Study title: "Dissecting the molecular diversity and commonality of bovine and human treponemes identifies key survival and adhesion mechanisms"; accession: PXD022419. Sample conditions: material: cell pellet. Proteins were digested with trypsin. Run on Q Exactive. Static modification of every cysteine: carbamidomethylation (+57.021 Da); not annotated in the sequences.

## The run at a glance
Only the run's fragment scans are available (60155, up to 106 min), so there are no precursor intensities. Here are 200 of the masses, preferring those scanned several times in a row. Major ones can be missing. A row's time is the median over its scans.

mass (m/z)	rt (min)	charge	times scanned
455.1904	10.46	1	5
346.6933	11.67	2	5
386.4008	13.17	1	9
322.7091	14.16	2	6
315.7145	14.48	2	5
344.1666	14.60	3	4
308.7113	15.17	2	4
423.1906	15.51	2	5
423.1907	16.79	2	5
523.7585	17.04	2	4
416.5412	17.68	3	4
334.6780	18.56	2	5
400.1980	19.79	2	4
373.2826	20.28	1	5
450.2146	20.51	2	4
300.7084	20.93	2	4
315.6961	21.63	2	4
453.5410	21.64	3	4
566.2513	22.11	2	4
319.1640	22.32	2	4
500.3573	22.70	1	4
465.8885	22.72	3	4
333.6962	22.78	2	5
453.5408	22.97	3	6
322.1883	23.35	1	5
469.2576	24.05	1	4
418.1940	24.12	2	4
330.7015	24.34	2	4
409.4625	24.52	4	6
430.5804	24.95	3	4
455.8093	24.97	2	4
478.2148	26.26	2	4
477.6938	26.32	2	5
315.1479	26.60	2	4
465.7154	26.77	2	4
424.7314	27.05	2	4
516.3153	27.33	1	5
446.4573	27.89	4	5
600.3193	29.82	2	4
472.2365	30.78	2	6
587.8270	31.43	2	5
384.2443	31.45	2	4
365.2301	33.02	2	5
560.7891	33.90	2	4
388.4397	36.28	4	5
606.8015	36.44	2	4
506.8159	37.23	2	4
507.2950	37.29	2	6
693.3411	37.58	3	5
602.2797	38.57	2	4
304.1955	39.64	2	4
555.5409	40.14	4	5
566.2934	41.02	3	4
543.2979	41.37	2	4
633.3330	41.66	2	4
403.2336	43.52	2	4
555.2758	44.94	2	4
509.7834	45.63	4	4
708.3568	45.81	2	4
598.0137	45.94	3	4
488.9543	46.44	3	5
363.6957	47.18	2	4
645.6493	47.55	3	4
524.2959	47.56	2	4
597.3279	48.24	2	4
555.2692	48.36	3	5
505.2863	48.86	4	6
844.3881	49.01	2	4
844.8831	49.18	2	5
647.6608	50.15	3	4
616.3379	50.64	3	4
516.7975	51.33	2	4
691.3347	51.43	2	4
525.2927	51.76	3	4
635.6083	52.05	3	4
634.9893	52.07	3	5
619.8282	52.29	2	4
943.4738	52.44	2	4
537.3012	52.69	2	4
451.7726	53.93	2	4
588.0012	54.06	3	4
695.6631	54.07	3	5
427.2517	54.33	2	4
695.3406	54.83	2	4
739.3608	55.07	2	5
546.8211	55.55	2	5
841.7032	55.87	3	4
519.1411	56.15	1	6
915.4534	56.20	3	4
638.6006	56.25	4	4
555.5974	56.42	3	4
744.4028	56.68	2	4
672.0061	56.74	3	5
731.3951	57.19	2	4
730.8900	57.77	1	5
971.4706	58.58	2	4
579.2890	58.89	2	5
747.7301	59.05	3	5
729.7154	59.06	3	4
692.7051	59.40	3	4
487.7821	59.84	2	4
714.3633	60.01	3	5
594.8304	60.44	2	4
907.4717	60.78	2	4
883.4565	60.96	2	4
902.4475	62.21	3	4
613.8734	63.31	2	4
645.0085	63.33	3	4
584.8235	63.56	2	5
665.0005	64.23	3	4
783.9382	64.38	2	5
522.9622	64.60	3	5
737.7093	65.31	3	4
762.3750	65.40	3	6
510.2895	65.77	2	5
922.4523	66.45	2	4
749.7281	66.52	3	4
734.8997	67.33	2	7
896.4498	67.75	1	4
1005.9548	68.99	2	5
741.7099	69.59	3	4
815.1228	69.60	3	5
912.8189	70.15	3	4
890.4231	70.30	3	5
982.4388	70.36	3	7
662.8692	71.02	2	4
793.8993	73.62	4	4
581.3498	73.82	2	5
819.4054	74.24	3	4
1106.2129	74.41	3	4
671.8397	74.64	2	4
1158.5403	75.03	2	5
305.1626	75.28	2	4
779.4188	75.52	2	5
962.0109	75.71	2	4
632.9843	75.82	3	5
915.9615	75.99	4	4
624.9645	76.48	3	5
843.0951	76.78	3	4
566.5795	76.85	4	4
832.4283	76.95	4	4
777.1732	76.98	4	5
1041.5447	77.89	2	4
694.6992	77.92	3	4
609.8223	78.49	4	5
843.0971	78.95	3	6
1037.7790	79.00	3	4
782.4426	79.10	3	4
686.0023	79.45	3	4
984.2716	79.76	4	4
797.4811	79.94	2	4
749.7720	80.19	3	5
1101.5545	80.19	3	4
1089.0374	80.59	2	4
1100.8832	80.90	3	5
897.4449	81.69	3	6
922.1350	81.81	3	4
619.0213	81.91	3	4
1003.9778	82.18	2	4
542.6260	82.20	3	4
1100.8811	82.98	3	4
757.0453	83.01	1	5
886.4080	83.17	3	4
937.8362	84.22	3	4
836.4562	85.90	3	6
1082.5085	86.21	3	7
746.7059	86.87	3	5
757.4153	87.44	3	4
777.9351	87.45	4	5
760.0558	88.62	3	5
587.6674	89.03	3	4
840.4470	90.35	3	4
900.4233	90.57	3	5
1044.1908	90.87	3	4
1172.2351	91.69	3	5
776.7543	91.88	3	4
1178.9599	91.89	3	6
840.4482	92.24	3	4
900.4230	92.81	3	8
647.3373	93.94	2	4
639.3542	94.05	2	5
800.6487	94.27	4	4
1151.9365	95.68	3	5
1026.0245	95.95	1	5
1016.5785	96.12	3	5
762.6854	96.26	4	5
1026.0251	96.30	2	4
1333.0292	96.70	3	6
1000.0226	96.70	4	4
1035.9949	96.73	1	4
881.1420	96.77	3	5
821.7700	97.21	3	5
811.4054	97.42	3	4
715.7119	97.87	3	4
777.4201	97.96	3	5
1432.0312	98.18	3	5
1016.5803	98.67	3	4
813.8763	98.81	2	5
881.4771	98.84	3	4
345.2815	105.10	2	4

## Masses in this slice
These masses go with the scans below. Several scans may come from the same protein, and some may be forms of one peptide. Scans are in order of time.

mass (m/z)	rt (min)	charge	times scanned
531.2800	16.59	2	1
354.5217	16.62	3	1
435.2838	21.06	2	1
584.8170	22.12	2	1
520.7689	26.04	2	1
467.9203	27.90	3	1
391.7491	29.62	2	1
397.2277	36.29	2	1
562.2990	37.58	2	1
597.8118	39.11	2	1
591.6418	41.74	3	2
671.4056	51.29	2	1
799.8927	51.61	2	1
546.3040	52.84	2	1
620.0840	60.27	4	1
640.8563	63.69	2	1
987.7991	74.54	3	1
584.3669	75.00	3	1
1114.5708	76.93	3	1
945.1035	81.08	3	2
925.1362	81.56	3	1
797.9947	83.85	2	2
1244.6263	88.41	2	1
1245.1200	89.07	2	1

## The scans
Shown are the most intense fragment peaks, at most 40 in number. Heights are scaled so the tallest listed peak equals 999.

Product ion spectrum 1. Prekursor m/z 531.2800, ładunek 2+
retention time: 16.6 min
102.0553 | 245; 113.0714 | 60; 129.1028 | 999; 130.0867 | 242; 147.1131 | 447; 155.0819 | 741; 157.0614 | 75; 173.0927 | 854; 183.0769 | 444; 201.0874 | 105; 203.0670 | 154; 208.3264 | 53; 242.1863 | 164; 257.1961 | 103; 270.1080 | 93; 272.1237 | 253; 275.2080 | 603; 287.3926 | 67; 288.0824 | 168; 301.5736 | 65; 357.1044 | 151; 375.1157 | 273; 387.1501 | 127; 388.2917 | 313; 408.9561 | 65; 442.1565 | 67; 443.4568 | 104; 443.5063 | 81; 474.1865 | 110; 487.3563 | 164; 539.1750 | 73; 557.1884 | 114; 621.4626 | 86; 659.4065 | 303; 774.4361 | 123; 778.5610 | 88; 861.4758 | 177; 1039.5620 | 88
Interpretation: EASDGDVIKK
Est. probability: 99%
Next best: none
Identified fragments:
a1 102.06
y1-H2O 129.10
y1-NH3 130.09
y1 147.11
a2 173.09
b2-H2O 183.08
b2 201.09
int SD 203.07
int IK 242.19
y2-H2O 257.20
b3-H2O 270.11
int GDV 272.12
y2 275.21
int DGD 288.08
int SDGD 375.12
int DGDV 387.15
y3 388.29
b5-H2O 442.16
y4 487.36
b6-H2O 557.19
y6 659.41
y7 774.44
y8 861.48

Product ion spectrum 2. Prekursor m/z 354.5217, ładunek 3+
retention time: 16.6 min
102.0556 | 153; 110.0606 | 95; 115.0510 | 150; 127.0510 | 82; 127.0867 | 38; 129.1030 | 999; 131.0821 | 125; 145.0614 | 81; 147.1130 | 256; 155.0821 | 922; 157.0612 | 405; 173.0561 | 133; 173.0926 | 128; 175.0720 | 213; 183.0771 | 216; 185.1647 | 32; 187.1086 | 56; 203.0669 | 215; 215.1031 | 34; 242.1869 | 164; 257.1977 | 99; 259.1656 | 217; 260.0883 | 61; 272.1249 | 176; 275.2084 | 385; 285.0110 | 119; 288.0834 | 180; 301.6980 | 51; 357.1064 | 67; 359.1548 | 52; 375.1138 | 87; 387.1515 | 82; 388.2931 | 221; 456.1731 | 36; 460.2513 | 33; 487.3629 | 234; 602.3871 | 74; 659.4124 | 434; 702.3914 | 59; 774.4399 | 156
The same neutral mass as scan 1, in a different charge state and at about the same time. Recurring here: scan 1's y1, y2, y3, y4, y6 and y7.
Interpretation: EASDGDVIKK
Est. probability: 99%
Next best: none
Identified fragments:
a1 102.06
y1-H2O 129.10
y1 147.11
a2 173.09
b2-H2O 183.08
y2-H2O 257.20
int SDG 260.09
int GDV 272.12
y2 275.21
int DGD 288.08
y5^2 301.70
int SDGD 375.11
int DGDV 387.15
y3 388.29
y4 487.36
y5 602.39
y6 659.41
y7 774.44

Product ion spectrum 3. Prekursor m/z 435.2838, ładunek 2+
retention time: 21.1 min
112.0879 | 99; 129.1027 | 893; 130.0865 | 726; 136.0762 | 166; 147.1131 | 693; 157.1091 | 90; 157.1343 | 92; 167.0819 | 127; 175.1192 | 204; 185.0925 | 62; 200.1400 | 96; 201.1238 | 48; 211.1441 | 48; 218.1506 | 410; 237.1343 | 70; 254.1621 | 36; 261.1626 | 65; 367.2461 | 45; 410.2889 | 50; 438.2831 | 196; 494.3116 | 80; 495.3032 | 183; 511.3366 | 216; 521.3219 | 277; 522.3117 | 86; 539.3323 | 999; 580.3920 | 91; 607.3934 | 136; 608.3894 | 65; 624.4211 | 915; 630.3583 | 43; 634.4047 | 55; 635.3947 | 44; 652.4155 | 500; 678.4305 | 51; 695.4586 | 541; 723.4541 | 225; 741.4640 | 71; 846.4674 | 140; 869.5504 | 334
Interpretation: RPLATIAK
Est. probability: 99%
Next best: none
Identified fragments:
imm R-NH3 112.09
y1-H2O 129.10
y1-NH3 130.09
y1 147.11
y2-H2O 200.14
y2-NH3 201.12
int PL 211.14
y2 218.15
b2-NH3 237.13
b2 254.16
b5-H2O^2 261.16
b3 367.25
a4 410.29
b4 438.28
a5 511.34
b5-H2O 521.32
b5 539.33
a6 624.42
b6-H2O 634.40
b6-NH3 635.39
b6 652.42
a7 695.46
b7 723.45

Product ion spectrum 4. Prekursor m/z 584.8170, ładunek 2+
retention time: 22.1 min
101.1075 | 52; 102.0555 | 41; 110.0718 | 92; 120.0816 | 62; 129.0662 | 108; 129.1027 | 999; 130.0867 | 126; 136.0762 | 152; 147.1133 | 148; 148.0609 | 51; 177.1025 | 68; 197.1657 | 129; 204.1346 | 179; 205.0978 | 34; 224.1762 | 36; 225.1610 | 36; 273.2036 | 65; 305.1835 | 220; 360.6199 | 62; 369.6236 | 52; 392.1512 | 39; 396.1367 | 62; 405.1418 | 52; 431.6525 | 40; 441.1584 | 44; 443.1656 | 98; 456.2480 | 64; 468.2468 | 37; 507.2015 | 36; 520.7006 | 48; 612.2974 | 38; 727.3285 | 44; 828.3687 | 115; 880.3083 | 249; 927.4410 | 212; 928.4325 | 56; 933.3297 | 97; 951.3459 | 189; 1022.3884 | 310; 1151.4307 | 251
Interpretation: KLVTDSGYTGK
Est. probability: 99%
Next best: none
Identified fragments:
a1 101.11
y1-H2O 129.10
y1-NH3 130.09
imm Y 136.08
y1 147.11
y2 204.13
b2-H2O 224.18
b2-NH3 225.16
y3 305.18
y4 468.25
y6 612.30
y7 727.33
y8 828.37
y9 927.44

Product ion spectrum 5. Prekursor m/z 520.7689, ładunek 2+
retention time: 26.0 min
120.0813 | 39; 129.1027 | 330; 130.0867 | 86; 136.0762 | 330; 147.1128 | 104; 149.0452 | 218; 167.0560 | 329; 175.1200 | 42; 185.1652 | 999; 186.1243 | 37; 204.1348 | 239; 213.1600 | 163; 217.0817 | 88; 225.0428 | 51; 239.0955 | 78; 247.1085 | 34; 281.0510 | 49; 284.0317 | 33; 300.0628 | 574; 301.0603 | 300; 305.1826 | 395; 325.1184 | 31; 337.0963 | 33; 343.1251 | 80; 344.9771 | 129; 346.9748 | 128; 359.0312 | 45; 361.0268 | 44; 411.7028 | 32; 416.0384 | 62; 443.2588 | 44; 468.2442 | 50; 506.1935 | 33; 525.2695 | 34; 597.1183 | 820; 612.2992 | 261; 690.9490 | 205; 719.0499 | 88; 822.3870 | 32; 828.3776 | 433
Against scan 4, the neutral mass is about 128.10 Da lighter. Recurring here: scan 4's y1, y2, y3, y4, y6 and y8.
Interpretation: LVTDSGYTGK
Est. probability: 99%
Next best: none
Identified fragments:
y1-H2O 129.10
y1-NH3 130.09
imm Y 136.08
y1 147.11
a2 185.17
y2-H2O 186.12
y2 204.13
b2 213.16
int TD 217.08
y3 305.18
y4 468.24
y5 525.27
y6 612.30
y8 828.38

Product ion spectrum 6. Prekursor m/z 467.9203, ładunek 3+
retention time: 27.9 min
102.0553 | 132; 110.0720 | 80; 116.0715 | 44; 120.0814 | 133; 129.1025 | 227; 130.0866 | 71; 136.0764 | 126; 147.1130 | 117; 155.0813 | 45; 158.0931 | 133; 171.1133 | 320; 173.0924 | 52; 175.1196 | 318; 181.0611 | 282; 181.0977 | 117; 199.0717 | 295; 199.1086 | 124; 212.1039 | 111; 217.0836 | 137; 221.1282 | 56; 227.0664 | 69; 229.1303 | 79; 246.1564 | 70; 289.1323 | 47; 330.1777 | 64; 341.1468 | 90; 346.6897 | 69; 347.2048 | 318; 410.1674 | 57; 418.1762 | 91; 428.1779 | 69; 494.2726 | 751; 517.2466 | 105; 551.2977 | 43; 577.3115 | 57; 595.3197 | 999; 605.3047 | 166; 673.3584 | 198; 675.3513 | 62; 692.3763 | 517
Interpretation: CKEVIVPNESVK
Est. probability: 90%
Next best: none
Identified fragments:
imm E 102.06
y1-H2O 129.10
y1-NH3 130.09
y1 147.11
b2 289.13
b3 418.18
b4 517.25
y6 673.36
Probably co-isolated: EDPTFTAR [z=2] - y1 175.12, y2 246.16, y3 347.20, y4 494.27, y5 595.32, y6 692.38

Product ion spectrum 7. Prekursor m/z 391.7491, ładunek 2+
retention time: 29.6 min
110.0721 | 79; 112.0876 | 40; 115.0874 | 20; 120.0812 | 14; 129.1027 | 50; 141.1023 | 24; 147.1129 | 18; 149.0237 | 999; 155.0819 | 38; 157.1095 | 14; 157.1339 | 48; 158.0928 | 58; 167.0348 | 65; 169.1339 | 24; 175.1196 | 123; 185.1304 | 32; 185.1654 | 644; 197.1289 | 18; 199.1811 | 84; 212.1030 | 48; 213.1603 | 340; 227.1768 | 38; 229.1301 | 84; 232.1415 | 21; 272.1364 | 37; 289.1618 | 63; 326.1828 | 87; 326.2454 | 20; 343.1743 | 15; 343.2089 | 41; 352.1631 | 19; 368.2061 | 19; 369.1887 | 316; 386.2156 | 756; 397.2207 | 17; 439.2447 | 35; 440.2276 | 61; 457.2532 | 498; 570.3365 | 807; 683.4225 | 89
Interpretation: VLIAPGGR
Est. probability: 99%
Next best: none
Identified fragments:
imm R-NH3 112.09
int PG 155.08
y1-H2O 157.11
int IA-CO 157.13
y1-NH3 158.09
y1 175.12
int IA 185.13
a2 185.17
int LI-CO 199.18
int PGG 212.10
b2 213.16
int LI 227.18
y5^2 229.13
y2 232.14
y3-NH3 272.14
y3 289.16
b3 326.25
y4-H2O 368.21
y4-NH3 369.19
y4 386.22
y5-NH3 440.23
y5 457.25
y6 570.34
y7 683.42

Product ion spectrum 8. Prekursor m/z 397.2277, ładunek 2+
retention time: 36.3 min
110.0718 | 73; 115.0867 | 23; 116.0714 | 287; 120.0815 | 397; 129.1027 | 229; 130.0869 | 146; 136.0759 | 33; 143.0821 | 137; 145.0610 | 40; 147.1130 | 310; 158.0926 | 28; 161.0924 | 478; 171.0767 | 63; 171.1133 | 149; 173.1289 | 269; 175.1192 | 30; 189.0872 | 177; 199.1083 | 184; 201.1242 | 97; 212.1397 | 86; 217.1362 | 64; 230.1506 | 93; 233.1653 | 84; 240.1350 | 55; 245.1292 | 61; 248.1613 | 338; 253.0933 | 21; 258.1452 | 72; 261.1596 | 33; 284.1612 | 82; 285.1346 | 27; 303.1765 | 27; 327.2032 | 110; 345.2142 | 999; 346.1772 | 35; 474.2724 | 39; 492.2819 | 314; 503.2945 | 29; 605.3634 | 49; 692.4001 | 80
Interpretation: TSLFPTK
Est. probability: 99%
Next best: none
Identified fragments:
imm F 120.08
y1-H2O 129.10
y1-NH3 130.09
y1 147.11
a2 161.09
b2-H2O 171.08
int PT-CO 171.11
int SL-CO 173.13
b2 189.09
int PT 199.11
int SL 201.12
y2-H2O 230.15
int LF-CO 233.17
int FP 245.13
y2 248.16
int LF 261.16
b3-H2O 284.16
y3-H2O 327.20
y3 345.21
int FPT 346.18
y4-H2O 474.27
y4 492.28
y5 605.36
y6 692.40

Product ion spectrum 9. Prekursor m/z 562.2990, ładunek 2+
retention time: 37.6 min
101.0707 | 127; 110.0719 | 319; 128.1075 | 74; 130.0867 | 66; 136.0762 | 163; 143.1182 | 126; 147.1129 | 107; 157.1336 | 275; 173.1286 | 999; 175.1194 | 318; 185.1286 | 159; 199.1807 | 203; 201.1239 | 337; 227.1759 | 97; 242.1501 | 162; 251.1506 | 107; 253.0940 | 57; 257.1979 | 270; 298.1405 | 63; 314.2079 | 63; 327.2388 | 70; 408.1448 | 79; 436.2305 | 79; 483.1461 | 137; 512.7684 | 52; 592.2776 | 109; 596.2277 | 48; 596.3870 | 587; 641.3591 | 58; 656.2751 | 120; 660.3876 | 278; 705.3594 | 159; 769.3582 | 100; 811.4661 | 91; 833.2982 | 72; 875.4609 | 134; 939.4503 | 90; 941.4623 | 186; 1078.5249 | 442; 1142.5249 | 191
Interpretation: ALGIIM(+15.99)TGM(+15.99)GK
Est. probability: 99%
Next best: none
Identified fragments:
y1-NH3 130.09
y1 147.11
a2 157.13
b2 185.13
b3 242.15
y6-CH4SO 592.28
y6 656.28
y7-CH4SO 705.36
y7 769.36
y9-CH4SO 875.46

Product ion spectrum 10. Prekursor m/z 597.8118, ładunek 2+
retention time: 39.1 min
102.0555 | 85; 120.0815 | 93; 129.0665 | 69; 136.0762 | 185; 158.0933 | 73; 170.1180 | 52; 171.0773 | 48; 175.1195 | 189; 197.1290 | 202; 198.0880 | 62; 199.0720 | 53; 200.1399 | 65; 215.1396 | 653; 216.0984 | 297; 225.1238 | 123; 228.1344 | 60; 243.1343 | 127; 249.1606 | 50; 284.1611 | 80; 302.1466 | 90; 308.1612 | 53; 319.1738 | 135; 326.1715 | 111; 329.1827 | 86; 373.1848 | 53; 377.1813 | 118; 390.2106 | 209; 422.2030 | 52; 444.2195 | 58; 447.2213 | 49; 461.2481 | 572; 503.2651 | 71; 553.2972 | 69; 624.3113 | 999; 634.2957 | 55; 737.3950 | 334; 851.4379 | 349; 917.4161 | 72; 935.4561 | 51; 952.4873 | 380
Interpretation: ELTNLYAAGSR
Est. probability: 99%
Next best: none
Identified fragments:
a1 102.06
int AG 129.07
imm Y 136.08
y1-NH3 158.09
y1 175.12
int TN-H2O 198.09
int NL-CO 200.14
a2 215.14
int TN 216.10
b2-H2O 225.12
int NL 228.13
b2 243.13
y3-NH3 302.15
y3 319.17
b3-H2O 326.17
int LTN 329.18
y4-NH3 373.18
y4 390.21
y5-NH3 444.22
y5 461.25
b5-H2O 553.30
y6 624.31
y7 737.40
y8 851.44
y9-NH3 935.46
y9 952.49

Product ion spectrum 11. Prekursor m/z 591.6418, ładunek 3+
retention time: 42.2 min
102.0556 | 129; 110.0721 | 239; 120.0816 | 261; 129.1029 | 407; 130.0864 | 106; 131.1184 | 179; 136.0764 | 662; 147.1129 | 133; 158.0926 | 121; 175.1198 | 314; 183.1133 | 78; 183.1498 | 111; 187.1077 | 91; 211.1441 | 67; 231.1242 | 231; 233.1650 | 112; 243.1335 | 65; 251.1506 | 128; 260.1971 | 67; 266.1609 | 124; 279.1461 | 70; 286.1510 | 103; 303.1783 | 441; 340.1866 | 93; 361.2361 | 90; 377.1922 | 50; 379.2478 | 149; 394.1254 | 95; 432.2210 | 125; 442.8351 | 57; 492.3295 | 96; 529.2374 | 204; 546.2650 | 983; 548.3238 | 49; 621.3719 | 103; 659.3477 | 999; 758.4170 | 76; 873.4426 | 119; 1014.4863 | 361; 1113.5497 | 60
Interpretation: KHLLEYDDVLNEQR as its M+1 isotope
Est. probability: 90%
Next best: none
Identified fragments:
imm E 102.06
imm H 110.07
imm Y 136.08
y1-NH3 158.09
y1 175.12
int LE 243.13
int HL 251.15
b2 266.16
y2-NH3 286.15
y2 303.18
b3-H2O 361.24
b3 379.25
int YDD 394.13
y3 432.22
b4 492.33
y4-NH3 529.24
y4 546.27
b5 621.37
y5 659.35
y6 758.42
y7 873.44
b8 1014.49
b9 1113.55

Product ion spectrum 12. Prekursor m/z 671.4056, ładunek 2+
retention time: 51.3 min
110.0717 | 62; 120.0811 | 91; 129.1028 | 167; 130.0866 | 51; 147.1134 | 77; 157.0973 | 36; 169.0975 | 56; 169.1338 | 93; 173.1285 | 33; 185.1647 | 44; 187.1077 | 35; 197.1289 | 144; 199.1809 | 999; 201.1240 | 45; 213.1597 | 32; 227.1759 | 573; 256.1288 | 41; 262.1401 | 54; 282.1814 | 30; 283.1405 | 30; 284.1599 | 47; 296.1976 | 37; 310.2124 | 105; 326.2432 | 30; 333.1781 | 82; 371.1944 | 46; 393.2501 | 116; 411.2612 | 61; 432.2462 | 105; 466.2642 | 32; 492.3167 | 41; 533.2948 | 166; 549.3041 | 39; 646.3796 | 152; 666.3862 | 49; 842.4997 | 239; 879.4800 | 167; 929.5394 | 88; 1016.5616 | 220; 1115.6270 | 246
Interpretation: IIVSSPVLTVADK
Est. probability: 99%
Next best: none
Identified fragments:
y1-H2O 129.10
y1-NH3 130.09
y1 147.11
int VS-H2O 169.10
int PV-CO 169.13
int TV-CO 173.13
int IV-CO 185.16
int VS 187.11
int PV 197.13
a2 199.18
int TV 201.12
int IV 213.16
b2 227.18
y2 262.14
int SPV 284.16
int PVL 310.21
b3 326.24
y3 333.18
int VSSP 371.19
int PVLT 411.26
y4 432.25
y5 533.29
y6 646.38
y8 842.50
y9 929.54
y10 1016.56
y11 1115.63

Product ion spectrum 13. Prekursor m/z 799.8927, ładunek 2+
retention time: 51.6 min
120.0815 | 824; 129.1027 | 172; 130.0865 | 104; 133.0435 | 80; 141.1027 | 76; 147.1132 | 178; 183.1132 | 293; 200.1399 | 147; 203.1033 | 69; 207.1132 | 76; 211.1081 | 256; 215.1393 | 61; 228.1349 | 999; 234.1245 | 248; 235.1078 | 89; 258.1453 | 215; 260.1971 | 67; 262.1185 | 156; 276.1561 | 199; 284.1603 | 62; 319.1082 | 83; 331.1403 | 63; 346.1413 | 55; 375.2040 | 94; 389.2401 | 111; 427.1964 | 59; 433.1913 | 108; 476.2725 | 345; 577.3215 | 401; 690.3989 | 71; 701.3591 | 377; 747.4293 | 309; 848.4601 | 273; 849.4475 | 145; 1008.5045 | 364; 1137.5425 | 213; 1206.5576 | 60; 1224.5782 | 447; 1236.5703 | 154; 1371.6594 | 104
Interpretation: INFSECTGLTSIEK
Est. probability: 99%
Next best: none
Identified fragments:
imm F 120.08
y1-H2O 129.10
y1-NH3 130.09
imm C(cam) 133.04
y1 147.11
a2 200.14
int FS-CO 207.11
b2-NH3 211.11
int LT 215.14
b2 228.13
int NF-CO 234.12
int FS 235.11
y2-H2O 258.15
int NF 262.12
y2 276.16
int CTG 319.11
b3 375.20
y3 389.24
y4 476.27
y5 577.32
y6 690.40
y7 747.43
y9 1008.50
y10 1137.54
y11 1224.58
y12 1371.66

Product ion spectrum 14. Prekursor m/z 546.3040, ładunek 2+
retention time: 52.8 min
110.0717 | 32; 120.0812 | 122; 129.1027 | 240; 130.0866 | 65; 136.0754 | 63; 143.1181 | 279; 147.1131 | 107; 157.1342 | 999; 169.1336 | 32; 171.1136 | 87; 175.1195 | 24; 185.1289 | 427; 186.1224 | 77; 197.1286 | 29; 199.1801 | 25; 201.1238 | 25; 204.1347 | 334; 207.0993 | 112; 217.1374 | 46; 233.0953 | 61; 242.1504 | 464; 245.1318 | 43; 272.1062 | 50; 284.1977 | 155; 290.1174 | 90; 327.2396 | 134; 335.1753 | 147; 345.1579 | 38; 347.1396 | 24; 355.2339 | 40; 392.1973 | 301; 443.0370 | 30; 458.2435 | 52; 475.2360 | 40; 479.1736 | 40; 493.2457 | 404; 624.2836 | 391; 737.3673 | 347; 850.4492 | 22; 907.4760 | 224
Compared with scan 9, this peptide measures about 31.99 Da lighter. Recurring here: that scan's b2, b3 and y1. Moved by the same mass: that scan's y6 to 624.28, y7 to 737.37.
Interpretation: ALGIIMTGMGK
Est. probability: 99%
Next best: none
Identified fragments:
y1-H2O 129.10
y1-NH3 130.09
int LG-CO 143.12
y1 147.11
a2 157.13
int LG 171.11
b2 185.13
y2-H2O 186.12
y2 204.13
int IM-CO 217.14
int MT 233.10
b3 242.15
int IM 245.13
int MTG-H2O 272.11
int LGI 284.20
int MTG 290.12
a4 327.24
y3 335.18
int TGMG 347.14
b4 355.23
y4 392.20
y5-H2O 475.24
y5 493.25
y6 624.28
y7 737.37
y8 850.45
y9 907.48

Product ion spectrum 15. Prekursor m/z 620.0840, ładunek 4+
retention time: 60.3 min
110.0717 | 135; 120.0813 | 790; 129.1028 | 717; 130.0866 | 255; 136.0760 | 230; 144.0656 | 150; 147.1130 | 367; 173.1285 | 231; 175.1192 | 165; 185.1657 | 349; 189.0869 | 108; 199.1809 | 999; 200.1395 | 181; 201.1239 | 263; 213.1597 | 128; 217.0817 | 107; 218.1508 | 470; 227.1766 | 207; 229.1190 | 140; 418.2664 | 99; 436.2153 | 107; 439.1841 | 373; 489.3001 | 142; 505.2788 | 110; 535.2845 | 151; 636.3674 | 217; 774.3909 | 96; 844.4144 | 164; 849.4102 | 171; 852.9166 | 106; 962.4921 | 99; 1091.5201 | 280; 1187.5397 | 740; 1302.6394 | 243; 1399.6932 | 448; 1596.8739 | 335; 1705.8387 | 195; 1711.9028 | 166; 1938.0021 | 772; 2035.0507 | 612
Interpretation: IIDTPPEN(+0.98)GHRPSVDVLFASIAK
Est. probability: 80%
Next best: none
Identified fragments:
imm H 110.07
imm F 120.08
y1-H2O 129.10
y1-NH3 130.09
y1 147.11
int VL-CO 185.17
int DT-CO 189.09
a2 199.18
y2-H2O 200.14
y2-NH3 201.12
int VL 213.16
int DT 217.08
y2 218.15
b2 227.18
int ID 229.12
y4 418.27
int PPEN(+0.98) 439.18
y5 489.30
y6 636.37
y15 1596.87
y16 1711.90
y18 1938.00
y19 2035.05

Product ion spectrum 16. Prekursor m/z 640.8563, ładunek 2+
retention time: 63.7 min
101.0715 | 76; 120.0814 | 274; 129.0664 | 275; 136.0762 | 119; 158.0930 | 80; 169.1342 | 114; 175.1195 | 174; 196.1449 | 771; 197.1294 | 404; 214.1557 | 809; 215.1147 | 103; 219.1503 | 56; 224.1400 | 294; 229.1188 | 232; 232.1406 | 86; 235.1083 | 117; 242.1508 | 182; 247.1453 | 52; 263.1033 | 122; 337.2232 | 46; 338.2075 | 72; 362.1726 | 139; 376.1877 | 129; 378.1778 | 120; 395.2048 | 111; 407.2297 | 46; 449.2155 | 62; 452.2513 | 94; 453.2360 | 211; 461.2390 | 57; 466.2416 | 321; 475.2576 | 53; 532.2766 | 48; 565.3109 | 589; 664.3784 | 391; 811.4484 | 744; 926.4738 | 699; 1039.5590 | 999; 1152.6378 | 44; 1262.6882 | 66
Interpretation: QIIDFVVAYGR
Est. probability: 99%
Next best: none
Identified fragments:
a1 101.07
imm F 120.08
imm Y 136.08
y1-NH3 158.09
y1 175.12
a2 214.16
y2-NH3 215.11
int FV-CO 219.15
b2-H2O 224.14
int ID 229.12
y2 232.14
int AY 235.11
b2 242.15
int FV 247.15
int DF 263.10
b3-H2O 337.22
b3-NH3 338.21
int DFV 362.17
int IDF 376.19
y3-NH3 378.18
y3 395.20
y4-NH3 449.22
b4-H2O 452.25
b4-NH3 453.24
int DFVV 461.24
y4 466.24
int IDFV 475.26
y5 565.31
y6 664.38
y7 811.45
y8 926.47
y9 1039.56
y10 1152.64

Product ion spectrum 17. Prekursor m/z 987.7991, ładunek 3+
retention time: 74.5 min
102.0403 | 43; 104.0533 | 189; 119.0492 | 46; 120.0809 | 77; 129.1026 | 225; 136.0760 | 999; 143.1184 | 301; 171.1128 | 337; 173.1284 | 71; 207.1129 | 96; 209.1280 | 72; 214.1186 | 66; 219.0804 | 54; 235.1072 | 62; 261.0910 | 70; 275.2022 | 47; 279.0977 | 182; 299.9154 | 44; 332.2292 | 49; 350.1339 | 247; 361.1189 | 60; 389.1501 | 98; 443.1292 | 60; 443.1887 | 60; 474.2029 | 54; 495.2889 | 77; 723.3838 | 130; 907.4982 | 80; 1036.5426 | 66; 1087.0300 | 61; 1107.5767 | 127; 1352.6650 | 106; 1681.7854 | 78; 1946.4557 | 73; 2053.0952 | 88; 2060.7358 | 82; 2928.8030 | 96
Interpretation: VAYDMGGVMEQVSLENMAEAINNYGKK
Est. probability: 90%
Next best: none
Identified fragments:
imm M 104.05
y1-H2O 129.10
imm Y 136.08
a2 143.12
b2 171.11
int AY-CO 207.11
int GGV 214.12
int AY 235.11
int ME 261.09
int YD 279.10
y3 332.23
int AYD 350.13
int DMGG 361.12
int MEQ 389.15
y4 495.29
y6 723.38
y8 907.50
y9 1036.54
y10 1107.58
y12 1352.67

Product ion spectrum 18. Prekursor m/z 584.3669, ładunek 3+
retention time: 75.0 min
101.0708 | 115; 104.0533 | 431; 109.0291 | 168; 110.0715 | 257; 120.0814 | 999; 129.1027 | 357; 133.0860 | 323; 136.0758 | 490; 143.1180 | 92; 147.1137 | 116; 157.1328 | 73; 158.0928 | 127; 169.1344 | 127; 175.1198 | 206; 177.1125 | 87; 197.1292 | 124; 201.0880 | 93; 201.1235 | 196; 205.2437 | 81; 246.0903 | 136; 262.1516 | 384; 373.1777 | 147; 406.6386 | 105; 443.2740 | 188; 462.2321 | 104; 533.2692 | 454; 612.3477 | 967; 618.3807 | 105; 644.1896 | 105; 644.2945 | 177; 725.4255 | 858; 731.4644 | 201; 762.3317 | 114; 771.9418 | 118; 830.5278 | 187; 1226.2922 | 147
Interpretation: RLNIDIPVVILSSIAK
Est. probability: 90%
Next best: none
Identified fragments:
y1-H2O 129.10
y1 147.11
y2-NH3 201.12
b5 612.35
y6 618.38
b6 725.43
y7 731.46
y8 830.53

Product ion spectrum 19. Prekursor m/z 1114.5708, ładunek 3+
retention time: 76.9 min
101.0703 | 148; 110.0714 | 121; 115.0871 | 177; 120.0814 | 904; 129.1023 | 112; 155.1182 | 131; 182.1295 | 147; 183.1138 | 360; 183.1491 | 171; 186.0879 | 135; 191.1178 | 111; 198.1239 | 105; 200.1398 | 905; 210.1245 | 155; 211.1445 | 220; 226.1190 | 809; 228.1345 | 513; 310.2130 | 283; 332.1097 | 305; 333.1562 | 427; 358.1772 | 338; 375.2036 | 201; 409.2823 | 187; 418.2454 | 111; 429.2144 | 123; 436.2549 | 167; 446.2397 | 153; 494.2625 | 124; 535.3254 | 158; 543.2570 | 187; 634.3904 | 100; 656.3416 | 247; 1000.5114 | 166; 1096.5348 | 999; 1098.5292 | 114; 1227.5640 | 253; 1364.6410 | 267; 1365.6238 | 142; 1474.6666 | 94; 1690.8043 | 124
Interpretation: QVFANISEDLPQPIVVVQHMPAGFTEEFAK
Est. probability: 90%
Next best: none
Identified fragments:
a1 101.07
imm H 110.07
imm F 120.08
y1-H2O 129.10
y3^2 183.11
int LP-CO 183.15
int AN 186.09
int PQ-CO 198.12
a2 200.14
b2-H2O 210.12
int LP 211.14
int PQ 226.12
b2 228.13
int PIV 310.21
int SED 332.11
int FAN 333.16
b3-NH3 358.18
b3 375.20
int PIVV 409.28
a4 418.25
b4-NH3 429.21
int LPQP 436.25
b4 446.24
y4 494.26
int PQPIV 535.33
b5-NH3 543.26
int PQPIVV 634.39
b6-NH3 656.34
y18^2 1000.51
y10 1096.53
y11 1227.56
y12 1364.64
y13-H2O 1474.67
y15 1690.80

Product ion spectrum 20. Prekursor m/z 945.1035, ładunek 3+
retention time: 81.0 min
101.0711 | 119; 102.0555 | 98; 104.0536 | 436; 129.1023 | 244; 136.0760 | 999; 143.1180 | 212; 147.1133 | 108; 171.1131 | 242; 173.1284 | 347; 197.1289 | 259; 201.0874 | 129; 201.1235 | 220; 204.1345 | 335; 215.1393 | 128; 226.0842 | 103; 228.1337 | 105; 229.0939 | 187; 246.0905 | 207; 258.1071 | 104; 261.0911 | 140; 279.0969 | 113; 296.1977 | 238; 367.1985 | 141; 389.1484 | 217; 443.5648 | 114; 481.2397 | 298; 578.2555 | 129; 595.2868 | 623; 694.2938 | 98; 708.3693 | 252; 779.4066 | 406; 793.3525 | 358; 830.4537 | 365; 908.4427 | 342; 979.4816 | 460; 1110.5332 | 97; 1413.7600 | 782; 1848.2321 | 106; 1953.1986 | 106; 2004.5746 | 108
Compared with scan 17, the neutral mass is about 128.09 Da lighter. Recurring here: that scan's b2. Moved by the same mass: scan 17's y4 to 367.20 (y3 here), y6 to 595.29 (y5 here), y8 to 779.41 (y7 here), y9 to 908.44 (y8 here), y10 to 979.48 (y9 here).
Interpretation: VAYDMGGVMEQVSLENMAEAINNYGK
Est. probability: 99%
Next best: none
Identified fragments:
imm Q 101.07
imm E 102.06
imm M 104.05
y1-H2O 129.10
imm Y 136.08
a2 143.12
y1 147.11
b2 171.11
int SL-CO 173.13
int AE 201.09
int SL 201.12
y2 204.13
int QV 228.13
int NN 229.09
int NM 246.09
int EQ 258.11
int ME 261.09
int YD 279.10
y3 367.20
int MEQ 389.15
y4 481.24
y5-NH3 578.26
y5 595.29
b7 694.29
y6 708.37
y7 779.41
b8 793.35
y8 908.44
y9 979.48
y10 1110.53

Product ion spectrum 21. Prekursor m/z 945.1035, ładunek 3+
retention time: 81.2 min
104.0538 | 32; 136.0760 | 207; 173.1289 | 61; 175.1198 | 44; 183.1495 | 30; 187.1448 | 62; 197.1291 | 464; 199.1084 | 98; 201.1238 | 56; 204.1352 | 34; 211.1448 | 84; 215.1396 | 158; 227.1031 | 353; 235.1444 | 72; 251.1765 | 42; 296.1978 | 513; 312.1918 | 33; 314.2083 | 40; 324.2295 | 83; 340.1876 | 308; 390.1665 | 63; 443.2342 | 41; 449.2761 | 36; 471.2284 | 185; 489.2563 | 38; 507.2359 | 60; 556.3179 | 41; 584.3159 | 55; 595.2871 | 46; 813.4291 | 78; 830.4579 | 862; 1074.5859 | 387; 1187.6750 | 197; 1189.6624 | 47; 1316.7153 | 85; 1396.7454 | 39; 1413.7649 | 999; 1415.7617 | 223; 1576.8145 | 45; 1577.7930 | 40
Interpretation: VAYDMGGVMEQVSLENMAEAINNYGK
Est. probability: 60%
Next best: none
Identified fragments:
imm M 104.05
imm Y 136.08
y2 204.14
y5 595.29
Probably co-isolated: ITVYPEIMIPLIMNSR [z=2] - y1 175.12, b2 215.14, b3 314.21, y4 507.24, y7 830.46, y9 1074.59, y11 1316.72, y12 1413.76, y13 1576.81

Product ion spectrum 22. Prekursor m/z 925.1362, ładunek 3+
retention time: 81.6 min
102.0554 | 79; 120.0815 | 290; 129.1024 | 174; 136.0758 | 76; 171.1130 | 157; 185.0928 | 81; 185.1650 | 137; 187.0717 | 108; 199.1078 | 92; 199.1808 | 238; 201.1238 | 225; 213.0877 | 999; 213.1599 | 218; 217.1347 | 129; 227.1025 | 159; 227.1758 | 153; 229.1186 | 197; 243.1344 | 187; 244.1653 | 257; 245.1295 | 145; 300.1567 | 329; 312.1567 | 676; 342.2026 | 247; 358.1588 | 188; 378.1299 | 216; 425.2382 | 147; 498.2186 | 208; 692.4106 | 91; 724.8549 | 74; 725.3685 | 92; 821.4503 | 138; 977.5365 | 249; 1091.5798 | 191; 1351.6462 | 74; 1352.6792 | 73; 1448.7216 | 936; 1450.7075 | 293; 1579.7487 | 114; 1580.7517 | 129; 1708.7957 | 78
Interpretation: ADPDVILLDLEMPEMNGVEFLKER
Est. probability: 90%
Next best: none
Identified fragments:
imm E 102.06
imm F 120.08
b2 187.07
int PDV 312.16
int LLD 342.20
int DLE 358.16
int PDVI 425.24
b5 498.22
y5 692.41
y12^2 724.85
y6 821.45
y8 977.54
y9 1091.58
y11 1351.65
y12 1448.72
y13 1579.75
y13 M+1 1580.75
y14 1708.80

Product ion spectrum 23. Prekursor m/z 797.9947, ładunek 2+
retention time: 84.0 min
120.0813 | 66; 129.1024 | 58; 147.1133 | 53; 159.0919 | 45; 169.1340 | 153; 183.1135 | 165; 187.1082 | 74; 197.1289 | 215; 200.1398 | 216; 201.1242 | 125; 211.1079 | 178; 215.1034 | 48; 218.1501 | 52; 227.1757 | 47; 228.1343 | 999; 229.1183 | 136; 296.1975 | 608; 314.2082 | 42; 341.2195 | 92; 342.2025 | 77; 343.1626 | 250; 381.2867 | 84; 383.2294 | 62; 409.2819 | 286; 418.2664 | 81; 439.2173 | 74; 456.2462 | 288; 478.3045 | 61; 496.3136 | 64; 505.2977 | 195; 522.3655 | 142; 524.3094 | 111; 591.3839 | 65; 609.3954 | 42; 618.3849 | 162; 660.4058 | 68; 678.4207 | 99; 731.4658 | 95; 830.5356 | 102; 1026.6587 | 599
Relative to scan 18, this peptide measures about 156.10 Da lighter. The peaks in common include that scan's y1, y6, y7 and y8. Shifted by that mass: scan 18's b5 to 456.25 (b4 here).
Interpretation: LNIDIPVVILSSIAK
Est. probability: 99%
Next best: none
Identified fragments:
y1-H2O 129.10
y1 147.11
int PV-CO 169.13
int PV 197.13
a2 200.14
y2-NH3 201.12
b2-NH3 211.11
y2 218.15
int IL 227.18
b2 228.13
int ID 229.12
int PVV 296.20
y3-NH3 314.21
b3 341.22
int IDI 342.20
int NID 343.16
int IPVV 409.28
y4 418.27
b4-NH3 439.22
b4 456.25
y5 505.30
int PVVIL 522.37
int PVVILS 609.40
y6 618.38
y7 731.47
y8 830.54
y10 1026.66

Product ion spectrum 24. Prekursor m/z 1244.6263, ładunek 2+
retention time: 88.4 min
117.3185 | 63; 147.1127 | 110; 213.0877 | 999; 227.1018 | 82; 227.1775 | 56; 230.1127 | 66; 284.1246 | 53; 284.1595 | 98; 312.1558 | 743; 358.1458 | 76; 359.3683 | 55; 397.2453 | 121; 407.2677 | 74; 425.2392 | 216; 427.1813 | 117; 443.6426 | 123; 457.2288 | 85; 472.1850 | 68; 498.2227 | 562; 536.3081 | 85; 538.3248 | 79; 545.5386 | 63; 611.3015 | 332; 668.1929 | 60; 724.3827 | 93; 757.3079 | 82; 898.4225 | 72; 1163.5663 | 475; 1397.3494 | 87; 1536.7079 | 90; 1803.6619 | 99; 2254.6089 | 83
Compared with scan 22, this peptide measures about 285.15 Da lighter. The peaks in common include scan 22's b5. Moved by the same mass: that scan's y5 to 407.27 (y3 here), y6 to 536.31 (y4 here), y12 to 1163.57 (y10 here).
Interpretation: ADPDVILLDLEMPEMNGVEFLK
Est. probability: 90%
Next best: none
Identified fragments:
y1 147.11
b3 284.12
int PDV 312.16
int EMP 358.15
y3 407.27
int PDVI 425.24
int DPDV 427.18
int PEMN 472.19
b5 498.22
y4 536.31
int PDVIL 538.32
b6 611.30
b7 724.38
y10 1163.57

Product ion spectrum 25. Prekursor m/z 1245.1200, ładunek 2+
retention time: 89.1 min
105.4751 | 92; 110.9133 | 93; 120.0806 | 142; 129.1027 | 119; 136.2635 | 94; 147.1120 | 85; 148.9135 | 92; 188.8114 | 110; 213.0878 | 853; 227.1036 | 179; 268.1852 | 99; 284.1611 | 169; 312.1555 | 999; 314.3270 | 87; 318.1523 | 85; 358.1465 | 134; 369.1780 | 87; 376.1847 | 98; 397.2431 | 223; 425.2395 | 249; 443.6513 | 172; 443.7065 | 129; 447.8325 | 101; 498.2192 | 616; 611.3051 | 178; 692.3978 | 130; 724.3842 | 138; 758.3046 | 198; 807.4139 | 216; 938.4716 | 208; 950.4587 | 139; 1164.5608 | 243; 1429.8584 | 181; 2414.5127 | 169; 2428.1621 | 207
Compared with scan 24, this peptide measures about 0.99 Da heavier. Shared peaks include scan 24's b5, b6, b7 and y1. Moved by the same mass: that scan's y10 to 1164.56.
Interpretation: ADPDVILLDLEMPEMN(+0.98)GVEFLK
Est. probability: 90%
Next best: none
Identified fragments:
imm F 120.08
y1-H2O 129.10
y1 147.11
int PDV 312.16
int VEF 376.18
int PDVI 425.24
b5 498.22
b6 611.31
y6 692.40
b7 724.38
y7 807.41
y8 938.47
y10 1164.56

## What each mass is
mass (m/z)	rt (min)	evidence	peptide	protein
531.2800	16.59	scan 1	EASDGDVIKK	cheB
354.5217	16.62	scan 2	EASDGDVIKK	cheB
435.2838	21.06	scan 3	RPLATIAK	cheB
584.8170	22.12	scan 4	KLVTDSGYTGK	Leucine Rich Repeat protein (A0A0B7GZ32)
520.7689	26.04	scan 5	LVTDSGYTGK	Leucine Rich Repeat protein (A0A0B7GZ32)
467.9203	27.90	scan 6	CKEVIVPNESVK	Leucine Rich Repeat protein (A0A0B7GZ32)
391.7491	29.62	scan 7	VLIAPGGR	cheB
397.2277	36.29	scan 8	TSLFPTK	cheB
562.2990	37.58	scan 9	ALGIIM(+15.99)TGM(+15.99)GK	cheB
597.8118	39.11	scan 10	ELTNLYAAGSR	cheB
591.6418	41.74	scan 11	KHLLEYDDVLNEQR as its M+1 isotope	secA
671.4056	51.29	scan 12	IIVSSPVLTVADK	cheB
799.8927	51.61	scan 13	INFSECTGLTSIEK	Leucine Rich Repeat protein (A0A0B7GZ32)
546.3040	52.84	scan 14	ALGIIMTGMGK	cheB
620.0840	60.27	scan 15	IIDTPPEN(+0.98)GHRPSVDVLFASIAK (uncertain)	cheB, if the peptide is right
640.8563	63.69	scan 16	QIIDFVVAYGR	cheB
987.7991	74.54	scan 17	VAYDMGGVMEQVSLENMAEAINNYGKK	cheB
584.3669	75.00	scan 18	RLNIDIPVVILSSIAK	cheB
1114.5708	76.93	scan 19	QVFANISEDLPQPIVVVQHMPAGFTEEFAK	cheB
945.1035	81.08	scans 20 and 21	VAYDMGGVMEQVSLENMAEAINNYGK	cheB
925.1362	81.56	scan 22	ADPDVILLDLEMPEMNGVEFLKER	cheB
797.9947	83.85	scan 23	LNIDIPVVILSSIAK	cheB
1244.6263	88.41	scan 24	ADPDVILLDLEMPEMNGVEFLK	cheB
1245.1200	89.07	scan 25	ADPDVILLDLEMPEMN(+0.98)GVEFLK	cheB

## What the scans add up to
- Scans 1, 2, 3, 7, 8, 9, 10, 12, 14, 16, 17, 18, 19, 20, 22, 23, 24 and 25: 15 peptides of Protein-glutamate methylesterase/protein-glutamine glutaminase (cheB, A0A0B7GRT4, Treponema phagedenis). These scans cover residues 22-34, 48-71, 73-88, 123-133, 166-172, 203-232, 244-253, 256-263, 270-277, 306-316, 321-331 and 348-374 of its 376 residues. Scans 15 and 21 may belong here too.
- Scans 4, 5, 6 and 13: 4 peptides of Leucine Rich Repeat protein (TPHV1_220045, A0A0B7GZ32, Treponema phagedenis). These scans cover residues 188-201 and 262-284 of its 290 residues.